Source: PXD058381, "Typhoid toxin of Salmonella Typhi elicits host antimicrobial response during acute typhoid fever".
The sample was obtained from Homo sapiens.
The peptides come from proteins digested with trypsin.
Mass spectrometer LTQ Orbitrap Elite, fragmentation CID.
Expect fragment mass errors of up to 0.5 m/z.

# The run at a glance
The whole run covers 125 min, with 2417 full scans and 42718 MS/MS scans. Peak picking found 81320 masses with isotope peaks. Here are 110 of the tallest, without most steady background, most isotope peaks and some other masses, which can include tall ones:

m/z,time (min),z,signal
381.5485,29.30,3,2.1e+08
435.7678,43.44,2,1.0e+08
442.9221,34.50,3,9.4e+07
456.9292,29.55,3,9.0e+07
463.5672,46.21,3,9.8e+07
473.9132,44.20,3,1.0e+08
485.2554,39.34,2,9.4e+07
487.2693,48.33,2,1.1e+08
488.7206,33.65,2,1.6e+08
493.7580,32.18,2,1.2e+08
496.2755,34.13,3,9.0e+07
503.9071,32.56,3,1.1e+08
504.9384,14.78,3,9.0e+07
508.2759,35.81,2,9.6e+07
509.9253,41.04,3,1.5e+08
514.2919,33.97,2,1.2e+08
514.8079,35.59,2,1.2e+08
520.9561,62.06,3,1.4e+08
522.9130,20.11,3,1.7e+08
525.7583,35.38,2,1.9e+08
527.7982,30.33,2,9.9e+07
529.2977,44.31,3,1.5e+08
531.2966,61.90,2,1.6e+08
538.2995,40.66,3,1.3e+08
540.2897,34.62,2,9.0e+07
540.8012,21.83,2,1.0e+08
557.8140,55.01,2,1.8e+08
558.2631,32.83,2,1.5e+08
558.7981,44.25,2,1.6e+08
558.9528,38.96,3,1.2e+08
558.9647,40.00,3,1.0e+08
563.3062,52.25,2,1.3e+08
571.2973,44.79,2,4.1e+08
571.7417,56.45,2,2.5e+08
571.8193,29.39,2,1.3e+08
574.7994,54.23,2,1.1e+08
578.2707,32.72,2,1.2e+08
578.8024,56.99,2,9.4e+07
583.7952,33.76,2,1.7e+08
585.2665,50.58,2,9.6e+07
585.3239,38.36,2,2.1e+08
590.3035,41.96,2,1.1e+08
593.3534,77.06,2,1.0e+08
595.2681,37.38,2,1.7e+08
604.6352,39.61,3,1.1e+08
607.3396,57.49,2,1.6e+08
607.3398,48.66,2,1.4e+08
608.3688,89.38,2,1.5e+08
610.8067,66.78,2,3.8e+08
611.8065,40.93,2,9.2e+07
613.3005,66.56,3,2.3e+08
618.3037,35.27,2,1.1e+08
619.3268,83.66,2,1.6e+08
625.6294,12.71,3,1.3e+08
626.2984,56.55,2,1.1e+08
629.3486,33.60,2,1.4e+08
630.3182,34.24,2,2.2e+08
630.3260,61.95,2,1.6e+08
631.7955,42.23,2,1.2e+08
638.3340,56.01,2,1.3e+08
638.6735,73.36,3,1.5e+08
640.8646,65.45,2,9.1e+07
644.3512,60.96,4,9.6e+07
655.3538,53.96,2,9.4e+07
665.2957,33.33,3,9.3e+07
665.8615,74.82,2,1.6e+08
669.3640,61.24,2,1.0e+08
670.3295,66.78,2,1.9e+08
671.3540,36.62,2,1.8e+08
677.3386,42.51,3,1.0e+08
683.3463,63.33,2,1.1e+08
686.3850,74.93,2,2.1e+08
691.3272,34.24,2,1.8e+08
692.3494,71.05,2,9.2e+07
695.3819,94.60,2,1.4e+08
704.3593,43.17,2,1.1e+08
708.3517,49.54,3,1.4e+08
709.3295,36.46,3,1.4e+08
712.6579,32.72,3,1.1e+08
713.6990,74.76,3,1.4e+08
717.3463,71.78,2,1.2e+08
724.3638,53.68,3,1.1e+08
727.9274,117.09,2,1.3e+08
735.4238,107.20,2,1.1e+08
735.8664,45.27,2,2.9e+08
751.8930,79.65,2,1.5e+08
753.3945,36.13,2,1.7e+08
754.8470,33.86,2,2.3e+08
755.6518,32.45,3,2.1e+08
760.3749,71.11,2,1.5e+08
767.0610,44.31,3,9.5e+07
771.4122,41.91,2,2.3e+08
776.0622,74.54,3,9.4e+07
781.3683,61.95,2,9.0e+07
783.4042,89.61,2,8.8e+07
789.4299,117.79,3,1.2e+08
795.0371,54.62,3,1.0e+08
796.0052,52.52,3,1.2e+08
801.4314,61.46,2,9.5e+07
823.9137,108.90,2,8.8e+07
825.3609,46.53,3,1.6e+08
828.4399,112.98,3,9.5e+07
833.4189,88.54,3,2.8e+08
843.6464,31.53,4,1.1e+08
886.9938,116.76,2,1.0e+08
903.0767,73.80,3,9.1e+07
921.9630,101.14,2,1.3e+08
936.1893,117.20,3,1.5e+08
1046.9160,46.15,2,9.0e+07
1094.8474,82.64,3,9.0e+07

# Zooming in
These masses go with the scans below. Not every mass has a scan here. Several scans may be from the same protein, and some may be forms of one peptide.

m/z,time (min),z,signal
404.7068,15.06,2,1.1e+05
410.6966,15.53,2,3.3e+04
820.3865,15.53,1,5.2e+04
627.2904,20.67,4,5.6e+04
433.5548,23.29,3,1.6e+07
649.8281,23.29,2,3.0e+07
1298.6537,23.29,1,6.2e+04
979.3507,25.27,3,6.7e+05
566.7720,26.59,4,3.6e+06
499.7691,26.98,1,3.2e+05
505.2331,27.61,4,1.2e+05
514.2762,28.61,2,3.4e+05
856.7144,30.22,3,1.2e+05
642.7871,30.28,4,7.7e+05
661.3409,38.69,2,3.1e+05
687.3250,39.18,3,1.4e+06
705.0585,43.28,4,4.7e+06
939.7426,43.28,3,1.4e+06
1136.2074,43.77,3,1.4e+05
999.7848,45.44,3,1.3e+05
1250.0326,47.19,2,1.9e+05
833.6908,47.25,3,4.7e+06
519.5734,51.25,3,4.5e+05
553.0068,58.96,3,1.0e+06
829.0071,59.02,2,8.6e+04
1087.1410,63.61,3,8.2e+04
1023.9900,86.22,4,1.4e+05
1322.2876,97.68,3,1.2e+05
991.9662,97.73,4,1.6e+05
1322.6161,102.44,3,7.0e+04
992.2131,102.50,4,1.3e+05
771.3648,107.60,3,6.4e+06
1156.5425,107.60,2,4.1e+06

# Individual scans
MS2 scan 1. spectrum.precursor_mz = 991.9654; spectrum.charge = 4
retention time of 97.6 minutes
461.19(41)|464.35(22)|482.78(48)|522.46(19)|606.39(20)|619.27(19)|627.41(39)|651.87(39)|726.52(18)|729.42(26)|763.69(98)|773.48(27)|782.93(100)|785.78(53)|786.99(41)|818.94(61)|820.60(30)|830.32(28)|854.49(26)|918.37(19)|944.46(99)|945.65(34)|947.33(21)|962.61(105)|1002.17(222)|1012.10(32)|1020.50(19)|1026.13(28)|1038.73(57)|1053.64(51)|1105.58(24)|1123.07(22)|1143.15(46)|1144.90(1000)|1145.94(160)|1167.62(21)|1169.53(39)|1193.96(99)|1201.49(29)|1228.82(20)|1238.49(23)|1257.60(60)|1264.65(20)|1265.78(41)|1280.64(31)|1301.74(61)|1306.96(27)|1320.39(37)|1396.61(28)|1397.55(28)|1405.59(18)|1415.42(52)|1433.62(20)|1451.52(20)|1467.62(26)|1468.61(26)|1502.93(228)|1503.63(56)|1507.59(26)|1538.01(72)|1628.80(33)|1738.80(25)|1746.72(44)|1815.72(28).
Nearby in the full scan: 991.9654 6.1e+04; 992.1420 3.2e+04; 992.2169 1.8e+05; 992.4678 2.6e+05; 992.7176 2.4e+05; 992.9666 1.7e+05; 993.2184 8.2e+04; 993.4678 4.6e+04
Peak annotations: y15 at 1746.72, y18²⁺ at 1038.73, y20²⁺ at 1144.90, y20³⁺ at 763.69, y27³⁺ at 1002.17, y28²⁺ at 1538.01, b6 at 606.39, b10 at 962.61, b16²⁺ at 782.93, b28²⁺ at 1468.61, b10-H2O at 944.46
Suggested sequence: C(+57.02)SGTEASVVAPPPVVLLPDVETPSEEDC(+57.02)MFGNGKGYR
Reliability: 0.90
Protein: Plasminogen (PLG, P00747)

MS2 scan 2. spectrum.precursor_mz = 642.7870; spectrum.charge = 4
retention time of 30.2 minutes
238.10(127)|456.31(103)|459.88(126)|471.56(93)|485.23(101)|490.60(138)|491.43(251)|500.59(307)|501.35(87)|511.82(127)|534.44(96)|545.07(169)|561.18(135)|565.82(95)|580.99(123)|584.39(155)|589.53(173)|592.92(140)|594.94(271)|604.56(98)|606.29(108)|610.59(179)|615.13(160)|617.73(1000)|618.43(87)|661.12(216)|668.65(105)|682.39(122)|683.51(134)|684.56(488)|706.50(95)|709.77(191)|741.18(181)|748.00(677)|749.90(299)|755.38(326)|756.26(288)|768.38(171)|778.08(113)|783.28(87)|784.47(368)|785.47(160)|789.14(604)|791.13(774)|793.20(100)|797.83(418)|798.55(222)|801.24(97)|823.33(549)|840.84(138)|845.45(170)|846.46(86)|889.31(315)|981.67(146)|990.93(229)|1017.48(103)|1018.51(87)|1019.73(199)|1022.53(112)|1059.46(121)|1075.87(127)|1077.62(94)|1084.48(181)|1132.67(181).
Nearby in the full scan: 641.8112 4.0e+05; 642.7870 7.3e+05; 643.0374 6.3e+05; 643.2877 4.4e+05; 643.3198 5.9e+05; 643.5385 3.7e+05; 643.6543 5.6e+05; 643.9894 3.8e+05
Peak annotations: y11²⁺ at 684.56, y12²⁺ at 741.18, y13²⁺ at 797.83, y16²⁺ at 990.93, y18³⁺ at 748.00, y19³⁺ at 791.13, y20³⁺ at 823.33, b19³⁺ or y13-H2O²⁺ at 789.14
Suggested sequence: TPENFPC(+57.02)KNLDENYC(+57.02)RNPDGK
Reliability: 0.98
Protein: Plasminogen (PLG, P00747)

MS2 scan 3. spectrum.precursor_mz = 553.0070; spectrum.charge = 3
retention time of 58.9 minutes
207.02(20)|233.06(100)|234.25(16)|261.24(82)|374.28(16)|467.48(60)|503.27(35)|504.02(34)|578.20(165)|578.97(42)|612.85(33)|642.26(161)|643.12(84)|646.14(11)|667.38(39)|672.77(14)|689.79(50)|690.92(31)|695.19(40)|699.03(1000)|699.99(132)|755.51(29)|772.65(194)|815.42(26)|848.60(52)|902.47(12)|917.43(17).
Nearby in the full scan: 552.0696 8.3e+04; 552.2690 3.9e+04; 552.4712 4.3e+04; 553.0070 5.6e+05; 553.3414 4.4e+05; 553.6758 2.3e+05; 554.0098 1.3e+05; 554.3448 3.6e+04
Peak annotations: y10²⁺ at 578.20, y11²⁺ at 642.26, y12²⁺ at 699.03, y13²⁺ at 772.65, b2 at 261.24, b3 at 374.28, b4 at 503.27, a2 at 233.06
Suggested sequence: LFLEPTRKDIALLK
Reliability: 0.99
Protein: Plasminogen (PLG, P00747)

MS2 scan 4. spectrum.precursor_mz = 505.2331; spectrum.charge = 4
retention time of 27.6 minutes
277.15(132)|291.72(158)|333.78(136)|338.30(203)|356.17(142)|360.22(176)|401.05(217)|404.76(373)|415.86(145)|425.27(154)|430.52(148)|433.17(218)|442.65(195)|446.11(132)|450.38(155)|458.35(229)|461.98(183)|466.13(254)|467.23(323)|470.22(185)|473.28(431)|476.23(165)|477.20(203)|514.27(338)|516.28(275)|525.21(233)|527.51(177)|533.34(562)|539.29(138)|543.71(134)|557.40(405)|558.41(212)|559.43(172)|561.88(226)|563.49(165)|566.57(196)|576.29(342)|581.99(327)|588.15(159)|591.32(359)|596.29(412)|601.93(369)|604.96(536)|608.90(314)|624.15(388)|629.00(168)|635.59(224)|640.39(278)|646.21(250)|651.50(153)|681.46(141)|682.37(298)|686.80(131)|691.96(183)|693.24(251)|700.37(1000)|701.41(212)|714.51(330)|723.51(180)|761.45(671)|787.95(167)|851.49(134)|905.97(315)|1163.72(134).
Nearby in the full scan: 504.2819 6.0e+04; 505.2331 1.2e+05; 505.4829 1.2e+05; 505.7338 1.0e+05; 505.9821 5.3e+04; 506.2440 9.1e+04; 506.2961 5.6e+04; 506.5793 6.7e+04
Peak annotations: y8²⁺ at 539.29, y9²⁺ at 604.96, y10²⁺ at 640.39, b5 at 596.29, b11²⁺ at 588.15, b13³⁺ at 473.28, b4-H2O at 477.20, b13-H2O²⁺ at 700.37, y2 or a3 at 338.30
Suggested sequence: HMPETAAAMFSSRDFYR at M+1
Reliability: 0.99
Protein: Dynein axonemal heavy chain 9 (DNAH9, Q9NYC9)

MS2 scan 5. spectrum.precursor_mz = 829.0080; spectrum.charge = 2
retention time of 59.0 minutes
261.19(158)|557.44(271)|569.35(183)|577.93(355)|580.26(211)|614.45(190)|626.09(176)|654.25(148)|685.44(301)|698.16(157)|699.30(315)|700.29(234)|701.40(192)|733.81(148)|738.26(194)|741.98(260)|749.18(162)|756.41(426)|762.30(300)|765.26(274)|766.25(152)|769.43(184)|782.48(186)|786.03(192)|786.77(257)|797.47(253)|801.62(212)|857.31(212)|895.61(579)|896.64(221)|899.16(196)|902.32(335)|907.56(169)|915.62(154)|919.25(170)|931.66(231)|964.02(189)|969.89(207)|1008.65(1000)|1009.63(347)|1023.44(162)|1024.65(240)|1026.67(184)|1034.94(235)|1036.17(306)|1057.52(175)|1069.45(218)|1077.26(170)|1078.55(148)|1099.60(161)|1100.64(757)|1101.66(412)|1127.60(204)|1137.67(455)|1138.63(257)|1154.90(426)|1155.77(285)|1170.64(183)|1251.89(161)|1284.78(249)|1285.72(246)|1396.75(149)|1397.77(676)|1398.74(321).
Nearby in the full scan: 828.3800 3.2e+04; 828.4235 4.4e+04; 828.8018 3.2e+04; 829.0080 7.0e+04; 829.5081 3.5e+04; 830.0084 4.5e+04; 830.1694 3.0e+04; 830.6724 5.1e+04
Peak annotations: y5 at 557.44, y10 at 1154.90, y10²⁺ at 577.93, y12 at 1396.75, b2 at 261.19, b6 at 701.40, b9 at 1100.64, b11 at 1284.78, b12 at 1397.77, y12²⁺ or b12²⁺ at 699.30, b9 iso1 at 1101.66, y10 iso1 at 1155.77, b11 iso1 at 1285.72, b12 iso1 at 1398.74
Suggested sequence: LFLEPTRKDIALLK
Reliability: 0.99
Protein: Plasminogen (PLG, P00747)

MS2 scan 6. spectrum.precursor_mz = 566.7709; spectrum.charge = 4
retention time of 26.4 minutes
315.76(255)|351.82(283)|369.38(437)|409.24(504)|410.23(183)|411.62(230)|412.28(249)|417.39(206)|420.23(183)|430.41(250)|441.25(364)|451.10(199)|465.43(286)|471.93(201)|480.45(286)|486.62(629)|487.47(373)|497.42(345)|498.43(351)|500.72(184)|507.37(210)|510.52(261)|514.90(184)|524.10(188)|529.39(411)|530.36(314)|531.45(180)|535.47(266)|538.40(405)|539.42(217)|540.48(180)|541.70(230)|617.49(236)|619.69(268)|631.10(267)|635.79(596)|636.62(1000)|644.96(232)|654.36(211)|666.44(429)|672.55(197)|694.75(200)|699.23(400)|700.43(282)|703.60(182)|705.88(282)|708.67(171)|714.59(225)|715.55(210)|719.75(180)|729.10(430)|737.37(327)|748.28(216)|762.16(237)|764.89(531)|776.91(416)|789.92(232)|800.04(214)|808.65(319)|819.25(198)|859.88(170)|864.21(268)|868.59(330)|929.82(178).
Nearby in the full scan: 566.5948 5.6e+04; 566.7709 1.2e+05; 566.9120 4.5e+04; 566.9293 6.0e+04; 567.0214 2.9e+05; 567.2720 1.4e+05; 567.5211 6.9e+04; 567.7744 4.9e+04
Peak annotations: y3 at 409.24, y4 at 538.40, y5 at 666.44, y6 at 737.37, y6²⁺ at 369.38, y7 at 808.65, y10²⁺ at 619.69, y11²⁺ at 699.23, y15²⁺ at 868.59, b4 at 430.41, b5 at 529.39, b6²⁺ at 315.76, b12²⁺ at 635.79, b13²⁺ at 729.10, b15²⁺ at 800.04, b16²⁺ at 864.21, b4-H2O at 412.28, y3 iso1 at 410.23
Suggested sequence: RATTVTGT(-18.01)PC(+57.02)QDWAAQEPHR
Reliability: 0.50
Could also be: RATTVT(-18.01)GTPC(+57.02)QDWAAQEPHR (0.20); RATTVTGTPC(+57.02)QD(-18.01)WAAQEPHR (0.10)
The fragments leave the site open.
Protein: Plasminogen (PLG, P00747)

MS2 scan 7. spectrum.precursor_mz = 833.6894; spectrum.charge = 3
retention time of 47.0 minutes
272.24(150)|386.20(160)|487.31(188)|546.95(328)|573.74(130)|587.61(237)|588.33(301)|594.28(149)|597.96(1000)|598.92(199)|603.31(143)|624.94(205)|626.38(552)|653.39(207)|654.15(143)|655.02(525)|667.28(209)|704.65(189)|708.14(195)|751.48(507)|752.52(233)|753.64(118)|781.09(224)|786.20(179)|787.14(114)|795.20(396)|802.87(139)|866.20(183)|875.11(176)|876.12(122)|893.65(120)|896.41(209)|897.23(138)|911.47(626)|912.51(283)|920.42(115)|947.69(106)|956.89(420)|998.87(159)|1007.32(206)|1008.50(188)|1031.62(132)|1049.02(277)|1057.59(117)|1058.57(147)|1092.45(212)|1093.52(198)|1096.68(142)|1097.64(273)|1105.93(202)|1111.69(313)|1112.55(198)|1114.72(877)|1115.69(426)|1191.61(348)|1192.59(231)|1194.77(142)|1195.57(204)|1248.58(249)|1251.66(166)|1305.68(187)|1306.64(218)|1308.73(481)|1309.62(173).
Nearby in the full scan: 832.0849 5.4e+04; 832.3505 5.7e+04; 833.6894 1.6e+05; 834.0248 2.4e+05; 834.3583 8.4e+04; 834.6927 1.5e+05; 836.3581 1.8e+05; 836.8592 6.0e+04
Peak annotations: y2 at 272.24, y3 at 386.20, y4 at 487.31, y5 at 588.33, y6 at 751.48, y7 at 911.47, y8 at 1097.64, y9²⁺ at 597.96, y10 at 1251.66, y10²⁺ at 626.38, y11 at 1308.73, y11²⁺ at 655.02, y12²⁺ at 704.65, y16²⁺ at 896.41, y18²⁺ at 1031.62, y19²⁺ at 1111.69, b4 at 594.28, b7 at 920.42, b9 at 1092.45, b9²⁺ at 546.95, b10 at 1191.61, b11 at 1248.58, b11²⁺ at 624.94, b12 at 1305.68, b12²⁺ at 653.39, b14²⁺ at 795.20, b15²⁺ at 875.11, b17²⁺ at 1007.32, b18²⁺ at 1057.59, b19²⁺ at 1114.72, b16-H2O²⁺ at 947.69, y6 iso1 at 752.52, y7 iso1 at 912.51, b10 iso1 at 1192.59, y11 iso1 at 1309.62
Suggested sequence: NYC(+57.02)RNPDGDVGGPWC(+57.02)YTTNPR
Reliability: 0.99
Protein: Plasminogen (PLG, P00747)

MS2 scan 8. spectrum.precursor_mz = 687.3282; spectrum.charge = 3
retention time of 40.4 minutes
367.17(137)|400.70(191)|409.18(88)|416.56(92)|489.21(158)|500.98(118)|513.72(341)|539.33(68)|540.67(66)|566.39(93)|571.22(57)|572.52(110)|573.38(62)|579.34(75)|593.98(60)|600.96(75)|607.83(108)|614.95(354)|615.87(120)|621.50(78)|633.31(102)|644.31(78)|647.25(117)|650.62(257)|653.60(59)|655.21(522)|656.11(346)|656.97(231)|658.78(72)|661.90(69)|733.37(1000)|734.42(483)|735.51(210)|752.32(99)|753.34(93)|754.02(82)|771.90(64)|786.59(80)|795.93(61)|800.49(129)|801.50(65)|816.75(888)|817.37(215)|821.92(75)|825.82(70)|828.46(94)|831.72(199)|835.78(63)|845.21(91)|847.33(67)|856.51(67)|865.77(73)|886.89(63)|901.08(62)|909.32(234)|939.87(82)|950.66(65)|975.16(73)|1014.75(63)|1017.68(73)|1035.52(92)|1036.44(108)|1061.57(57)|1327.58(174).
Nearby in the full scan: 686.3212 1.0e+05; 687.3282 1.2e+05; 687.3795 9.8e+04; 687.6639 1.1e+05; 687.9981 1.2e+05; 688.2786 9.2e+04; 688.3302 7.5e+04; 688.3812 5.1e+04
Peak annotations: y4 at 489.21, y6 at 733.37, y6²⁺ at 367.17, y9²⁺ at 500.98, y14²⁺ at 816.75, b10²⁺ at 579.34, b11²⁺ at 614.95, b12 at 1327.58, b14²⁺ at 786.59, b12-H2O²⁺ at 655.21, y6 iso1 at 734.42
Suggested sequence: LAENQKSC(+57.02)EPAVPFPC(+57.02)GR
Reliability: 0.90
Protein: Coagulation factor IX (F9, P00740)

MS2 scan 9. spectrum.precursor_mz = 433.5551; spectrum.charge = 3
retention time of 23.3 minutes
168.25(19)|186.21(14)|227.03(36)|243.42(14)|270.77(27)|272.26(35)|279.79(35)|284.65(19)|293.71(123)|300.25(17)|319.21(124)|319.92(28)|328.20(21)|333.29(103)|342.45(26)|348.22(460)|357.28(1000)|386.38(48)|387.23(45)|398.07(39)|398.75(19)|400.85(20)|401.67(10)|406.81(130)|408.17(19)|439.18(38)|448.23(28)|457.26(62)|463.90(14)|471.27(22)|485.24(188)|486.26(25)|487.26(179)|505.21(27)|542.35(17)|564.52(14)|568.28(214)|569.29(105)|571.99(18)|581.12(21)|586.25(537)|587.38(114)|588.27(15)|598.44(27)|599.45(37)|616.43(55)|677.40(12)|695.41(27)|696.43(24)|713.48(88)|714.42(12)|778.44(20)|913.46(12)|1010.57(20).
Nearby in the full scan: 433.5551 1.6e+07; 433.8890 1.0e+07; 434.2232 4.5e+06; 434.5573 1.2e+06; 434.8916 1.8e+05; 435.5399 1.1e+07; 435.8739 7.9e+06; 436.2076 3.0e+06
Peak annotations: y2 at 272.26, y3 at 386.38, y4 at 487.26, y5 at 616.43, y6 at 713.48, y6²⁺ at 357.28, b4 at 485.24, b5 at 586.25, b5²⁺ at 293.71, b6²⁺ at 342.45, b7²⁺ at 406.81, y5-H2O at 598.44, y5-NH3 at 599.45, y6-H2O at 695.41, y6-H2O²⁺ at 348.22, b5-H2O at 568.28, b6-H2O²⁺ at 333.29, b4 iso1 at 486.26, b5-H2O iso1 at 569.29, b5 iso1 at 587.38, y6 iso1 at 714.42
Suggested sequence: HSIFTPETNPR
Reliability: 0.99
Protein: Plasminogen (PLG, P00747)

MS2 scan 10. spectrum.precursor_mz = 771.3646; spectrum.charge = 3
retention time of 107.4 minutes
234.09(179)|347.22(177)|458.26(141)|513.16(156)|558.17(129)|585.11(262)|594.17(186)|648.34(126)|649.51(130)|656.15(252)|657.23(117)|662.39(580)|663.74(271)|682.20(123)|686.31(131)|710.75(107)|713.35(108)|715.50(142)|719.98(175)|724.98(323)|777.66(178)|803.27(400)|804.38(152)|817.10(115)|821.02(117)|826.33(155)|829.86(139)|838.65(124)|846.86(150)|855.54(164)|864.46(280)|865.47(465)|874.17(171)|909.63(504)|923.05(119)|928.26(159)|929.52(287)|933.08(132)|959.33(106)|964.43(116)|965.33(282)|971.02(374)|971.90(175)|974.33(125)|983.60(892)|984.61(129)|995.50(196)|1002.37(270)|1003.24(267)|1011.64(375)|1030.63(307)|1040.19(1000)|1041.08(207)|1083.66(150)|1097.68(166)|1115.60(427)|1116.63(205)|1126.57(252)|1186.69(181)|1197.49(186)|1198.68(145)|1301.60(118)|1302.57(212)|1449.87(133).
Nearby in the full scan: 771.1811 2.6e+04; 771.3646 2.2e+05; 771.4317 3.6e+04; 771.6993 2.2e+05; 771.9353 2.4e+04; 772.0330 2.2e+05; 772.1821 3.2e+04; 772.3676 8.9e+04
Peak annotations: y2 at 234.09, y3 at 347.22, y6 at 662.39, y7 at 777.66, y8 at 864.46, y9 at 1011.64, y10 at 1126.57, y11 at 1197.49, y13²⁺ at 719.98, y16²⁺ at 855.54, b6 at 803.27, b8 at 1002.37, b9 at 1115.60, b10 at 1186.69, b10²⁺ at 594.17, b11 at 1301.60, b12²⁺ at 724.98, b14²⁺ at 826.33, b16²⁺ at 909.63, b17²⁺ at 983.60, b18²⁺ at 1040.19, b14-H2O²⁺ at 817.10, b15-H2O²⁺ at 865.47, y12²⁺ or b5-H2O at 656.15, b6 iso1 at 804.38, b9 iso1 at 1116.63, y11 iso1 at 1198.68
Suggested sequence: EYYFAEAQIADFSDPAFISK
Reliability: 0.99
Protein: Heparin cofactor 2 (SERPIND1, P05546)

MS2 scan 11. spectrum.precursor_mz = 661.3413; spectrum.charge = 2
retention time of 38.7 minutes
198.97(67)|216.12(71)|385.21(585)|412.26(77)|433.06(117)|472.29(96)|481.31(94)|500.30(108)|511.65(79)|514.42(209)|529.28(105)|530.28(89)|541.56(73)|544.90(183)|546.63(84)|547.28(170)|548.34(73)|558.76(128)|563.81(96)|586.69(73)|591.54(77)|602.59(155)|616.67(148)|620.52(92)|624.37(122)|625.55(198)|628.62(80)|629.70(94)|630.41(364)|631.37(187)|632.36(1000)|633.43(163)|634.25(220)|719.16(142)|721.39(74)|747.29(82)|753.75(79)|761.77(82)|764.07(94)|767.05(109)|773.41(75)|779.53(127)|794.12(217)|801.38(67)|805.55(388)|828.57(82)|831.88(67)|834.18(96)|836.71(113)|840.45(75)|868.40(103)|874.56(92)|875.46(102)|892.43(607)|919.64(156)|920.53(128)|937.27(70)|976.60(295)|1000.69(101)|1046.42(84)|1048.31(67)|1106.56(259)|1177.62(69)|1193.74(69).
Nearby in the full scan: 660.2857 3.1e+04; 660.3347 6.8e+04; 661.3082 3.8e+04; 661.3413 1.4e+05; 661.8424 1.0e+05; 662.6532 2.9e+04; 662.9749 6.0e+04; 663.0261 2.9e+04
Peak annotations: y3 at 385.21, y4 at 514.42, y6 at 805.55, y7 at 892.43, y9 at 1106.56, y10 at 1193.74, b2 at 216.12, b8 at 937.27, y5-H2O at 624.37, b2-NH3 at 198.97, b4-H2O at 412.26, b5-NH3 at 500.30
Suggested sequence: QSTLSYQEPLR
Reliability: 0.99
Protein: Coagulation factor XIII B chain (F13B, P05160)

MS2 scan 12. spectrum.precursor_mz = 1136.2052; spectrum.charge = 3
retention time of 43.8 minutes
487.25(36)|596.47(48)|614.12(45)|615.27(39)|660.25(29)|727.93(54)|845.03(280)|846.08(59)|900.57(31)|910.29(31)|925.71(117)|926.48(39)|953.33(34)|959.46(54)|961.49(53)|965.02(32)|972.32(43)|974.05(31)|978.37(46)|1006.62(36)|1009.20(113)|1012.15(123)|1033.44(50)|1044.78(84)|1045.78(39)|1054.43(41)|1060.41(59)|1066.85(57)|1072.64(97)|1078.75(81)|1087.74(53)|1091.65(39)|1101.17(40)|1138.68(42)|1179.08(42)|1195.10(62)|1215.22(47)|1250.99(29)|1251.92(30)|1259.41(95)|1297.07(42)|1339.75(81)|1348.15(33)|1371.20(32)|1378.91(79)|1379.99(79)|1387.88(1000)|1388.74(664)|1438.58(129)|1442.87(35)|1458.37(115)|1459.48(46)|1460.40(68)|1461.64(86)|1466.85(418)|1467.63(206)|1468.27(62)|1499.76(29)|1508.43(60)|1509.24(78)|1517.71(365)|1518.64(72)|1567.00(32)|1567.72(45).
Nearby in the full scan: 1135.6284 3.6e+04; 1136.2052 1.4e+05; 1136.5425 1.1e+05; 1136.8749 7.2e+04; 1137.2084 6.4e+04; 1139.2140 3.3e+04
Peak annotations: y4 at 487.25, y8 at 961.49, y14²⁺ at 845.03, y17²⁺ at 1009.20, y18²⁺ at 1044.78, y20²⁺ at 1195.10, y21²⁺ at 1259.41, y22²⁺ at 1339.75, y24²⁺ at 1438.58, y25²⁺ at 1466.85, y26²⁺ at 1517.71, y26³⁺ at 1012.15, b14 at 1461.64, b23²⁺ at 1297.07, y25-H2O²⁺ at 1458.37, y23³⁺ or b25-NH3³⁺ at 925.71, y23²⁺ or b25-NH3²⁺ at 1387.88
Suggested sequence: ATTVTGTPC(+57.02)Q(+0.98)DWAAQEPHRHSIFTPETNPR
Reliability: 0.75
Could also be: ATTVTGTPC(+57.02)QDWAAQ(+0.98)EPHRHSIFTPETNPR (0.10); ATTVTGTPC(+57.02)QDWAAQEPHR(+0.98)HSIFTPETNPR (0.05)
The fragments leave the site open.
Protein: Plasminogen (PLG, P00747)

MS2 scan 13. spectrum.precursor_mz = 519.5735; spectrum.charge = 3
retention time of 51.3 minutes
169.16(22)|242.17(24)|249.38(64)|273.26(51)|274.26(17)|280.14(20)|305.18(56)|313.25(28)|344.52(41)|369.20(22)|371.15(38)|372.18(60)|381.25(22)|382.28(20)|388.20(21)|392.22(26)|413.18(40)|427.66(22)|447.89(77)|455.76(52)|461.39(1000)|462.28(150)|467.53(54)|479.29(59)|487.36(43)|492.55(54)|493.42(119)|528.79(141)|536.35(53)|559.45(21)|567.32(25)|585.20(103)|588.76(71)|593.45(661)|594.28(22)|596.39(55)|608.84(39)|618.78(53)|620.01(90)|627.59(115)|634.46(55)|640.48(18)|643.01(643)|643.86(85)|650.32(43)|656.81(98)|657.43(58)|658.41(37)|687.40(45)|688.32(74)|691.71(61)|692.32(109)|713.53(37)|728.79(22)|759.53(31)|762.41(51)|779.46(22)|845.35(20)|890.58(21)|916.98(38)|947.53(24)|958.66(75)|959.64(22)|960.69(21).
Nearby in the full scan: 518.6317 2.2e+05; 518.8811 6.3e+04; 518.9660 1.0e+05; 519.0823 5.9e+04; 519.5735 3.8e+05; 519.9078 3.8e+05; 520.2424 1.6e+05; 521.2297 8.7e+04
Peak annotations: y5 at 687.40, y8²⁺ at 528.79, y9²⁺ at 593.45, y10²⁺ at 643.01, y11³⁺ at 461.39, b2 at 273.26, b3 at 372.18
Suggested sequence: (+27.99)-FPVEMTHNHNFR
Reliability: 0.70
Protein: Heparin cofactor 2 (SERPIND1, P05546), if the peptide is right

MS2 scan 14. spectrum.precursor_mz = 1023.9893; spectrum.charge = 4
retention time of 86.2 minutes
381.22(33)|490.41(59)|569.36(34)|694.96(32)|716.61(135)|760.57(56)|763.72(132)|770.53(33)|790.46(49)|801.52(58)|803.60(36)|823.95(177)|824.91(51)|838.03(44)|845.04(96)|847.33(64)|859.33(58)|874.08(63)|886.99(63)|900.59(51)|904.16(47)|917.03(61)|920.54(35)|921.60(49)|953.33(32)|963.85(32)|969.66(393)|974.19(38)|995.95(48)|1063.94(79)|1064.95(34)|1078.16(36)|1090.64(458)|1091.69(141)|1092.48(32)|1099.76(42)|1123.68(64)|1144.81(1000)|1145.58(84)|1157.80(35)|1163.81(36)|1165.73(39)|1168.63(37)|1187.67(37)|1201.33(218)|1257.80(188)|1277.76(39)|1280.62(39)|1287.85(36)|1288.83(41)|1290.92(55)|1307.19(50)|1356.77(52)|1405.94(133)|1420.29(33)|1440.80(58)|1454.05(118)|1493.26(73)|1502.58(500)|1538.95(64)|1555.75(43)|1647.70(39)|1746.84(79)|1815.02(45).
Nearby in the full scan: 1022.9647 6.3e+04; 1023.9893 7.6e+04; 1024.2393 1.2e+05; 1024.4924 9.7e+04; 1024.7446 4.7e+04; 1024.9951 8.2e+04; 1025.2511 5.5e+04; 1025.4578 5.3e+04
Compared with scan 1, this peptide measures about 128.10 Da heavier. Shared peaks include scan 1's y15, y20²⁺ and y20³⁺. Moved by the same mass: that scan's b10 to 1090.64 (b11 here).
Peak annotations: y15 at 1746.84, y15²⁺ at 874.08, y20²⁺ at 1144.81, y20³⁺ at 763.72, y21²⁺ at 1201.33, y22²⁺ at 1257.80, y24²⁺ at 1356.77, y26²⁺ at 1454.05, y26³⁺ at 969.66, y27²⁺ at 1502.58, b9 at 920.54, b11 at 1090.64, b12 at 1187.67, b16²⁺ at 790.46, b22²⁺ at 1123.68, b11 iso1 at 1091.69
Suggested sequence: KC(+57.02)SGTEASVVAPPPVVLLPDVETPSEEDC(+57.02)MFGNGKGYR
Reliability: 0.90
Protein: Plasminogen (PLG, P00747)

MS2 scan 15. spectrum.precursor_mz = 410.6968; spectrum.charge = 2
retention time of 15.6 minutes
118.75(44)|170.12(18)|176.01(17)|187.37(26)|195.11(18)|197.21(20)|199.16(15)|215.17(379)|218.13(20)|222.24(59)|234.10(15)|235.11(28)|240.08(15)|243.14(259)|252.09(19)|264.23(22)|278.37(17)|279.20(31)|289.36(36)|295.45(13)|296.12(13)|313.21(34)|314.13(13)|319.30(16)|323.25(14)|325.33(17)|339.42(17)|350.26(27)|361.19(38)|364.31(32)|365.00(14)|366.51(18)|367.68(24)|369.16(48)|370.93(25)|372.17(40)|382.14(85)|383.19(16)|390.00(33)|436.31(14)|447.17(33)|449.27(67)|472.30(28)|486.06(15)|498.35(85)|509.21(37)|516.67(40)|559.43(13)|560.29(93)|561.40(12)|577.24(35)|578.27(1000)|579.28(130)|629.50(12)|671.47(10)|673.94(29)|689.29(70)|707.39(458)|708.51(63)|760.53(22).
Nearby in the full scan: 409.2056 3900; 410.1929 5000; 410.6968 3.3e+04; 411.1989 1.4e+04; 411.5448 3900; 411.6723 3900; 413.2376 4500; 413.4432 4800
Peak annotations: y3 at 289.36, y4 at 449.27, y5 at 578.27, y6 at 707.39, b2 at 243.14, b3 at 372.17, y5-H2O at 560.29, y6-H2O at 689.29, a2 at 215.17, y5-H2O iso1 at 561.40, y5 iso1 at 579.28, y6 iso1 at 708.51
Suggested sequence: IEEC(+57.02)AAK
Reliability: 0.99
Protein: Plasminogen (PLG, P00747)

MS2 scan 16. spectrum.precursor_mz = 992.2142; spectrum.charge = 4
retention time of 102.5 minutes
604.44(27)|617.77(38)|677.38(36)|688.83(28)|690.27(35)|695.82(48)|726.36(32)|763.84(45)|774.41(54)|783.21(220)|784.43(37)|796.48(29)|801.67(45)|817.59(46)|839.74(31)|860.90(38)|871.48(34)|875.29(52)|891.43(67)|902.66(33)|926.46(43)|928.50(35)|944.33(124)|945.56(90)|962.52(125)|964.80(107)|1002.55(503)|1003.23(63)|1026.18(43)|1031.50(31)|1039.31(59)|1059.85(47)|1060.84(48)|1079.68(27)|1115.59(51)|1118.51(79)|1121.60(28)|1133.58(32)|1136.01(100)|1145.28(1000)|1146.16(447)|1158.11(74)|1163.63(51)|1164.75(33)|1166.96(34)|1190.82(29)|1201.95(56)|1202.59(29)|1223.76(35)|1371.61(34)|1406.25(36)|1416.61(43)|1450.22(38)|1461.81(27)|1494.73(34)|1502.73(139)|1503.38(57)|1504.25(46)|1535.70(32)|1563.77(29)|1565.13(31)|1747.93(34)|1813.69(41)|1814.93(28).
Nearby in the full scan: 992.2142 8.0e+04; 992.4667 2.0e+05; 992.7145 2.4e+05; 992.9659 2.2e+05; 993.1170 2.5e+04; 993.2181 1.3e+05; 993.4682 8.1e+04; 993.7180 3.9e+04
Relative to scan 1, the neutral mass is about 1.00 Da heavier. Shared peaks include scan 1's b10, y20²⁺ and y27³⁺.
Peak annotations: y10 at 1190.82, y13 at 1563.77, y15 at 1747.93, y18²⁺ at 1039.31, y20²⁺ at 1145.28, y21²⁺ at 1201.95, y27²⁺ at 1502.73, y27³⁺ at 1002.55, b9 at 891.43, b10 at 962.52, b16 at 1565.13, y20-H2O²⁺ at 1136.01
Suggested sequence: C(+57.02)SGTEASVVAPPPVVLLPDVETPSEEDC(+57.02)MFGN(+0.98)GKGYR
Reliability: 0.70
Protein: Plasminogen (PLG, P00747), if the peptide is right

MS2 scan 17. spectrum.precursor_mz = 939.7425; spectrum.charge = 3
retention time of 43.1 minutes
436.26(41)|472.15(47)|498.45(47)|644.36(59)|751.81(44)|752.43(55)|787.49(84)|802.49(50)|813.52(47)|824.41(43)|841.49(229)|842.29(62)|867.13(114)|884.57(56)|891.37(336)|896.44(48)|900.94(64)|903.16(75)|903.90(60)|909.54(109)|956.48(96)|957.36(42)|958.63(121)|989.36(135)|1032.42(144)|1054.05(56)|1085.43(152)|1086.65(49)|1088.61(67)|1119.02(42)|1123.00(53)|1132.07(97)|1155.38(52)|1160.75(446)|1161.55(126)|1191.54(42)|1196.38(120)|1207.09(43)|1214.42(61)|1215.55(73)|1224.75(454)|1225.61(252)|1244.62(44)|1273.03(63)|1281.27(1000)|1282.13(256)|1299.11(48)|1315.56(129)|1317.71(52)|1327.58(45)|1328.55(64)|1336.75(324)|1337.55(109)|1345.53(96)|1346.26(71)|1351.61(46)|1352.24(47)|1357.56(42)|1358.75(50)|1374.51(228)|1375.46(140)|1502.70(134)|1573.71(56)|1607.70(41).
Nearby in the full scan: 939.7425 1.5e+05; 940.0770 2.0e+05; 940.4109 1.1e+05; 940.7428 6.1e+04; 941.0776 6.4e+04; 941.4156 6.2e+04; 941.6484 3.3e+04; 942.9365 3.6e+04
Peak annotations: y3 at 436.26, y6 at 841.49, y7 at 956.48, y8 at 1085.43, y9 at 1214.42, y10 at 1374.51, y11 at 1502.70, y11²⁺ at 751.81, y12 at 1573.71, y12²⁺ at 787.49, y14²⁺ at 903.16, y17²⁺ at 1088.61, y18²⁺ at 1132.07, y19²⁺ at 1160.75, y21²⁺ at 1224.75, y22²⁺ at 1281.27, y23²⁺ at 1345.53, b5 at 498.45, b9 at 884.57, b12 at 1244.62, b13 at 1315.56, b15²⁺ at 802.49, b16²⁺ at 867.13, b18²⁺ at 989.36, b21²⁺ at 1191.54, y6-NH3 at 824.41, y10-NH3 at 1357.56, y15-H2O²⁺ at 958.63, y23-H2O³⁺ at 891.37, y20²⁺ or y9-H2O at 1196.38, y6 iso1 at 842.29, y7 iso1 at 957.36, y10 iso1 at 1375.46
Suggested sequence: KQLGAGSIEEC(+57.02)AAKC(+57.02)EEDEEFTC(+57.02)R
Reliability: 0.99
Protein: Plasminogen (PLG, P00747)

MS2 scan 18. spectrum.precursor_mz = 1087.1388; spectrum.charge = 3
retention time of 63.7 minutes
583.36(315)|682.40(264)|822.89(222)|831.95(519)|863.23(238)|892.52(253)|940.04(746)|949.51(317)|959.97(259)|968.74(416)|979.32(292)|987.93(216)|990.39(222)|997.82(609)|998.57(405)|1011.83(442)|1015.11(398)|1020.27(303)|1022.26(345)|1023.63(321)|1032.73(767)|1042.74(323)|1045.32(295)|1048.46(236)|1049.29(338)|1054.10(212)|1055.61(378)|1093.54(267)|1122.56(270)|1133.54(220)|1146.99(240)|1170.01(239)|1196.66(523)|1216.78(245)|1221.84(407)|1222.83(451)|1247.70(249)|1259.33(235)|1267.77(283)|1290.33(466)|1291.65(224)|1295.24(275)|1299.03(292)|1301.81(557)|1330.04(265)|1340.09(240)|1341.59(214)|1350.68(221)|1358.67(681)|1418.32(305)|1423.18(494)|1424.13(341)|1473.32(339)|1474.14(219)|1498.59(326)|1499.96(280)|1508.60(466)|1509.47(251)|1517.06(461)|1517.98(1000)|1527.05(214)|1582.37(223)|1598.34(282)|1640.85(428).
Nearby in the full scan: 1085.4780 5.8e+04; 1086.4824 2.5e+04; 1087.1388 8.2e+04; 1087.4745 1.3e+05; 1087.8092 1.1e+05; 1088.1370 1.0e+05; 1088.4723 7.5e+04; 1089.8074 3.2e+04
Peak annotations: y4 at 583.36, y5 at 682.40, y7 at 892.52, y8 at 949.51, y10 at 1093.54, y15²⁺ at 831.95, y17²⁺ at 940.04, y18²⁺ at 968.74, y20²⁺ at 1032.73, y24²⁺ at 1221.84, y25²⁺ at 1301.81, y28²⁺ at 1473.32, y29²⁺ at 1517.06, y29³⁺ at 1011.83, b11 at 1196.66, b12 at 1267.77, y15-H2O²⁺ at 822.89, y19-H2O²⁺ at 987.93, b23-H2O²⁺ at 1146.99, b27-H2O²⁺ at 1330.04
Suggested sequence: VQSTELC(+57.02)AGHLAGGTDSC(+57.02)QGDSGGPLVC(+57.02)FEK plus a sodium ion in place of a proton (+21.982 Da), site not determined
Reliability: 0.90
Protein: Plasminogen (PLG, P00747)

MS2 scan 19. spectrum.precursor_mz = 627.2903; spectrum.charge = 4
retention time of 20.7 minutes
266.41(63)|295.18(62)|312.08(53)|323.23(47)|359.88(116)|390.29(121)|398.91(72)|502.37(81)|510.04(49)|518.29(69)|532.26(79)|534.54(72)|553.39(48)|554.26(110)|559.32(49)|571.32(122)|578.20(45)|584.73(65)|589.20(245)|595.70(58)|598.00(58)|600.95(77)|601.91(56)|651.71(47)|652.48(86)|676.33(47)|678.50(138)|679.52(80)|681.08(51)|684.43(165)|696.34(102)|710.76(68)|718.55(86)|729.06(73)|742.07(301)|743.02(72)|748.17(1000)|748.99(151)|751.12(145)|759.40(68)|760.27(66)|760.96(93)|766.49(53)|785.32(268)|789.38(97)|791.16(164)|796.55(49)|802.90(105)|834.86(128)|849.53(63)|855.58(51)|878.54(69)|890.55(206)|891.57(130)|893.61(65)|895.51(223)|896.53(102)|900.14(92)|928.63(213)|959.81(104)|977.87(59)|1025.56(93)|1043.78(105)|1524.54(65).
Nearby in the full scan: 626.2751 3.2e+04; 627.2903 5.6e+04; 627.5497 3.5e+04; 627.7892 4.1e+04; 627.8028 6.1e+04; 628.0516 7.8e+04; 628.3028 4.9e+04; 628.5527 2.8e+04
Peak annotations: -
Suggested sequence: no reliable match

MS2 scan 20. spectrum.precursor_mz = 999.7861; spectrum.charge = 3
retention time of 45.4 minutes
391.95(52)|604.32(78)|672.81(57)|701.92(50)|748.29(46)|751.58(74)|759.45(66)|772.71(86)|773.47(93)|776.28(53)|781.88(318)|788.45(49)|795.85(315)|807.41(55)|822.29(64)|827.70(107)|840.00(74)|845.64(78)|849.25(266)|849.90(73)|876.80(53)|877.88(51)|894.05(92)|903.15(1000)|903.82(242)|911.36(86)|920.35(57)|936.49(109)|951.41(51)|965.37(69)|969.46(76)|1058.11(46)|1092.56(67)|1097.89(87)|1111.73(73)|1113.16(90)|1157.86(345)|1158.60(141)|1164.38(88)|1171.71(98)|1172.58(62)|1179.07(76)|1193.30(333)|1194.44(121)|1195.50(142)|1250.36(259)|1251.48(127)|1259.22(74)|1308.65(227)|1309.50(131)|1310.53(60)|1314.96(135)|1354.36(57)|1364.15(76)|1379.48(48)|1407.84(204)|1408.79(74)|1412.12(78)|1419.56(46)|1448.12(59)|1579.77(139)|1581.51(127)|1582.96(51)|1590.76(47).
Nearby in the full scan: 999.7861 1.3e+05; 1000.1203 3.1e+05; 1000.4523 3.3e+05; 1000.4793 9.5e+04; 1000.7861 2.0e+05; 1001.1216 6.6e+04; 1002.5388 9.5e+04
Compared with scan 7, this peptide measures about 498.29 Da heavier. The peaks in common include scan 7's y6, y7, y11 and y19²⁺. Shifted by that mass: that scan's b4 to 1092.56 (b9 here), b9 to 1590.76 (b14 here).
Peak annotations: y6 at 751.58, y7 at 911.36, y11 at 1308.65, y12 at 1407.84, y14 at 1579.77, y19²⁺ at 1111.73, y20²⁺ at 1193.30, y21²⁺ at 1250.36, b7 at 776.28, b8 at 936.49, b9 at 1092.56, b14 at 1590.76, b15²⁺ at 845.64, b25²⁺ at 1412.12, b7-NH3 at 759.45, b14²⁺ or y20³⁺ at 795.85, y11 iso1 at 1309.50, y12 iso1 at 1408.79
Suggested sequence: AGLEKNYC(+57.02)RNPDGDVGGPWC(+57.02)YTTNPR
Reliability: 0.99
Protein: Plasminogen (PLG, P00747)

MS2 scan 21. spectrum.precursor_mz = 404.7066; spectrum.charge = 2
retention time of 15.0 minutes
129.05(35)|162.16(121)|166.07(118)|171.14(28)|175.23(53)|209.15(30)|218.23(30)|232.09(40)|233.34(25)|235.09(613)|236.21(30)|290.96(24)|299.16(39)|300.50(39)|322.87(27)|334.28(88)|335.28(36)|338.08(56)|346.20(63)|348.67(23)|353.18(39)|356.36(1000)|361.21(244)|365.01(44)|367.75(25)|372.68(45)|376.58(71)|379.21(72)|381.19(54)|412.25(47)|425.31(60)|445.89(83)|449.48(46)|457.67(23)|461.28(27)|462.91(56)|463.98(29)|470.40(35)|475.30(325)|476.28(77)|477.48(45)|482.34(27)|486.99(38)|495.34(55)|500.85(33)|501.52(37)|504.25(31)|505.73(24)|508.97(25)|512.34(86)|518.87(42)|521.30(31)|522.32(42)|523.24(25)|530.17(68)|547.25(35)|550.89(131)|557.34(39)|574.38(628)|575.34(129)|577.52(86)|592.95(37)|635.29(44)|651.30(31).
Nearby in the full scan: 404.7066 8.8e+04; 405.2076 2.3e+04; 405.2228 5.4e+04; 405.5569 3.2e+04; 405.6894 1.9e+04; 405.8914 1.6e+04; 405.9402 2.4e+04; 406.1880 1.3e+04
Peak annotations: y1 at 175.23, y3 at 346.20, y4 at 475.30, y5 at 574.38, y6²⁺ at 356.36, b2 at 235.09, b3 at 334.28, b5 at 577.52, y5-NH3 at 557.34, y4 iso1 at 476.28, y5 iso1 at 575.34
Suggested sequence: PHVENGR
Reliability: 0.99
Protein: Coagulation factor XIII B chain (F13B, P05160)

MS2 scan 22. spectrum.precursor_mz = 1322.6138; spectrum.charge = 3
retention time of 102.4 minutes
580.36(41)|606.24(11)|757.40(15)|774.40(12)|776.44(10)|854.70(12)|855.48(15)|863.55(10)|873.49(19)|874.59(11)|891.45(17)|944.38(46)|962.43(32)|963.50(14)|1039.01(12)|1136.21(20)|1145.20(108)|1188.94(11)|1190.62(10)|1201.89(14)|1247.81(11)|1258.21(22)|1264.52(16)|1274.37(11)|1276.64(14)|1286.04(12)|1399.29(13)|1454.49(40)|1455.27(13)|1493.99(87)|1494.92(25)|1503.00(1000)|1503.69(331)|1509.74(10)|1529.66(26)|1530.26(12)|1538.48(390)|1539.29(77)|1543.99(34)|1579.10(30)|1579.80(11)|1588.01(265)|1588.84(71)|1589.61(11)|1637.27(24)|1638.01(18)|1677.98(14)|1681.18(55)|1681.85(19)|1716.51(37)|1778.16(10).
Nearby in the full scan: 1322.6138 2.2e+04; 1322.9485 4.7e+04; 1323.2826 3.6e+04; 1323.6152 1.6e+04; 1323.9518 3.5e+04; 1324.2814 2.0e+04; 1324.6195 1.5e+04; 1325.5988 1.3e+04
Peak annotations: y5 at 580.36, y20²⁺ at 1145.20, y26²⁺ at 1454.49, y27²⁺ at 1503.00, y28²⁺ at 1538.48, y29²⁺ at 1588.01, y30²⁺ at 1637.27, y31²⁺ at 1681.18, y32²⁺ at 1716.51, b10 at 962.43, y27-H2O²⁺ at 1493.99, b10-H2O at 944.38, b10 iso1 at 963.50
Suggested sequence: C(+57.02)SGTEASVVAPPPVVLLPDVETPSEEDC(+57.02)MFGN(+0.98)GKGYR
Reliability: 0.40
Protein: Plasminogen (PLG, P00747), if the peptide is right

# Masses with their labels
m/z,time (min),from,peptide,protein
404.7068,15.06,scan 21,PHVENGR,F13B
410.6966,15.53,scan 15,IEEC(+57.02)AAK,PLG
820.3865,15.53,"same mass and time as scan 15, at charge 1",IEEC(+57.02)AAK,PLG
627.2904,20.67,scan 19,no label,-
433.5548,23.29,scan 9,HSIFTPETNPR,PLG
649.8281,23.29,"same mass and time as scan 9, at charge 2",HSIFTPETNPR,PLG
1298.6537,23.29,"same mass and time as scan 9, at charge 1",HSIFTPETNPR,PLG
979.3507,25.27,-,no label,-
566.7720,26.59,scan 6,RATTVTGT(-18.01)PC(+57.02)QDWAAQEPHR (site uncertain),PLG
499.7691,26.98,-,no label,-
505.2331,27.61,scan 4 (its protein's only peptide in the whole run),HMPETAAAMFSSRDFYR at M+1,DNAH9 (rests on one peptide)
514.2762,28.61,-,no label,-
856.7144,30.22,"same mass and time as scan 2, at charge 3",TPENFPC(+57.02)KNLDENYC(+57.02)RNPDGK,PLG
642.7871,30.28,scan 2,TPENFPC(+57.02)KNLDENYC(+57.02)RNPDGK,PLG
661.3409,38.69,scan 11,QSTLSYQEPLR,F13B
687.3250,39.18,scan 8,LAENQKSC(+57.02)EPAVPFPC(+57.02)GR,F9
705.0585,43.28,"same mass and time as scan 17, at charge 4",KQLGAGSIEEC(+57.02)AAKC(+57.02)EEDEEFTC(+57.02)R,PLG
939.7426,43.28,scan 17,KQLGAGSIEEC(+57.02)AAKC(+57.02)EEDEEFTC(+57.02)R,PLG
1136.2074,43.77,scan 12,ATTVTGTPC(+57.02)Q(+0.98)DWAAQEPHRHSIFTPETNPR (site uncertain),PLG
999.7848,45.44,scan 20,AGLEKNYC(+57.02)RNPDGDVGGPWC(+57.02)YTTNPR,PLG
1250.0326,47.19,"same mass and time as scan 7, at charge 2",NYC(+57.02)RNPDGDVGGPWC(+57.02)YTTNPR,PLG
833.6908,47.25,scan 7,NYC(+57.02)RNPDGDVGGPWC(+57.02)YTTNPR,PLG
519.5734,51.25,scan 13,(+27.99)-FPVEMTHNHNFR (uncertain),"SERPIND1, if the peptide is right"
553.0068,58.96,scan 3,LFLEPTRKDIALLK,PLG
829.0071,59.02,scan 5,LFLEPTRKDIALLK,PLG
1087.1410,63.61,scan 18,"VQSTELC(+57.02)AGHLAGGTDSC(+57.02)QGDSGGPLVC(+57.02)FEK and a sodium ion in place of a proton (+21.982 Da), position not fixed by the fragments",PLG
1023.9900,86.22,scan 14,KC(+57.02)SGTEASVVAPPPVVLLPDVETPSEEDC(+57.02)MFGNGKGYR,PLG
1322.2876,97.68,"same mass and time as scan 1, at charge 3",C(+57.02)SGTEASVVAPPPVVLLPDVETPSEEDC(+57.02)MFGNGKGYR,PLG
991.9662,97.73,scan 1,C(+57.02)SGTEASVVAPPPVVLLPDVETPSEEDC(+57.02)MFGNGKGYR,PLG
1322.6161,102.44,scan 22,C(+57.02)SGTEASVVAPPPVVLLPDVETPSEEDC(+57.02)MFGN(+0.98)GKGYR (only a guess),"PLG, if the peptide is right"
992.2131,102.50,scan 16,C(+57.02)SGTEASVVAPPPVVLLPDVETPSEEDC(+57.02)MFGN(+0.98)GKGYR (uncertain),"PLG, if the peptide is right"
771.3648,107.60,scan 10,EYYFAEAQIADFSDPAFISK,SERPIND1
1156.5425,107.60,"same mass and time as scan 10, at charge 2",EYYFAEAQIADFSDPAFISK,SERPIND1

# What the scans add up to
- Scans 1, 2, 3, 5, 6, 7, 9, 12, 14, 15, 17, 18 and 20: 12 peptides of Plasminogen (PLG, P00747). These scans cover residues 39-62, 310-330, 453-490, 493-549, 657-670 and 739-769 of its 810 residues. Scans 16 and 22 may belong here too.
- Scans 11 and 21: 2 peptides of Coagulation factor XIII B chain (F13B, P05160). These scans cover residues 28-34 and 650-660 of its 661 residues.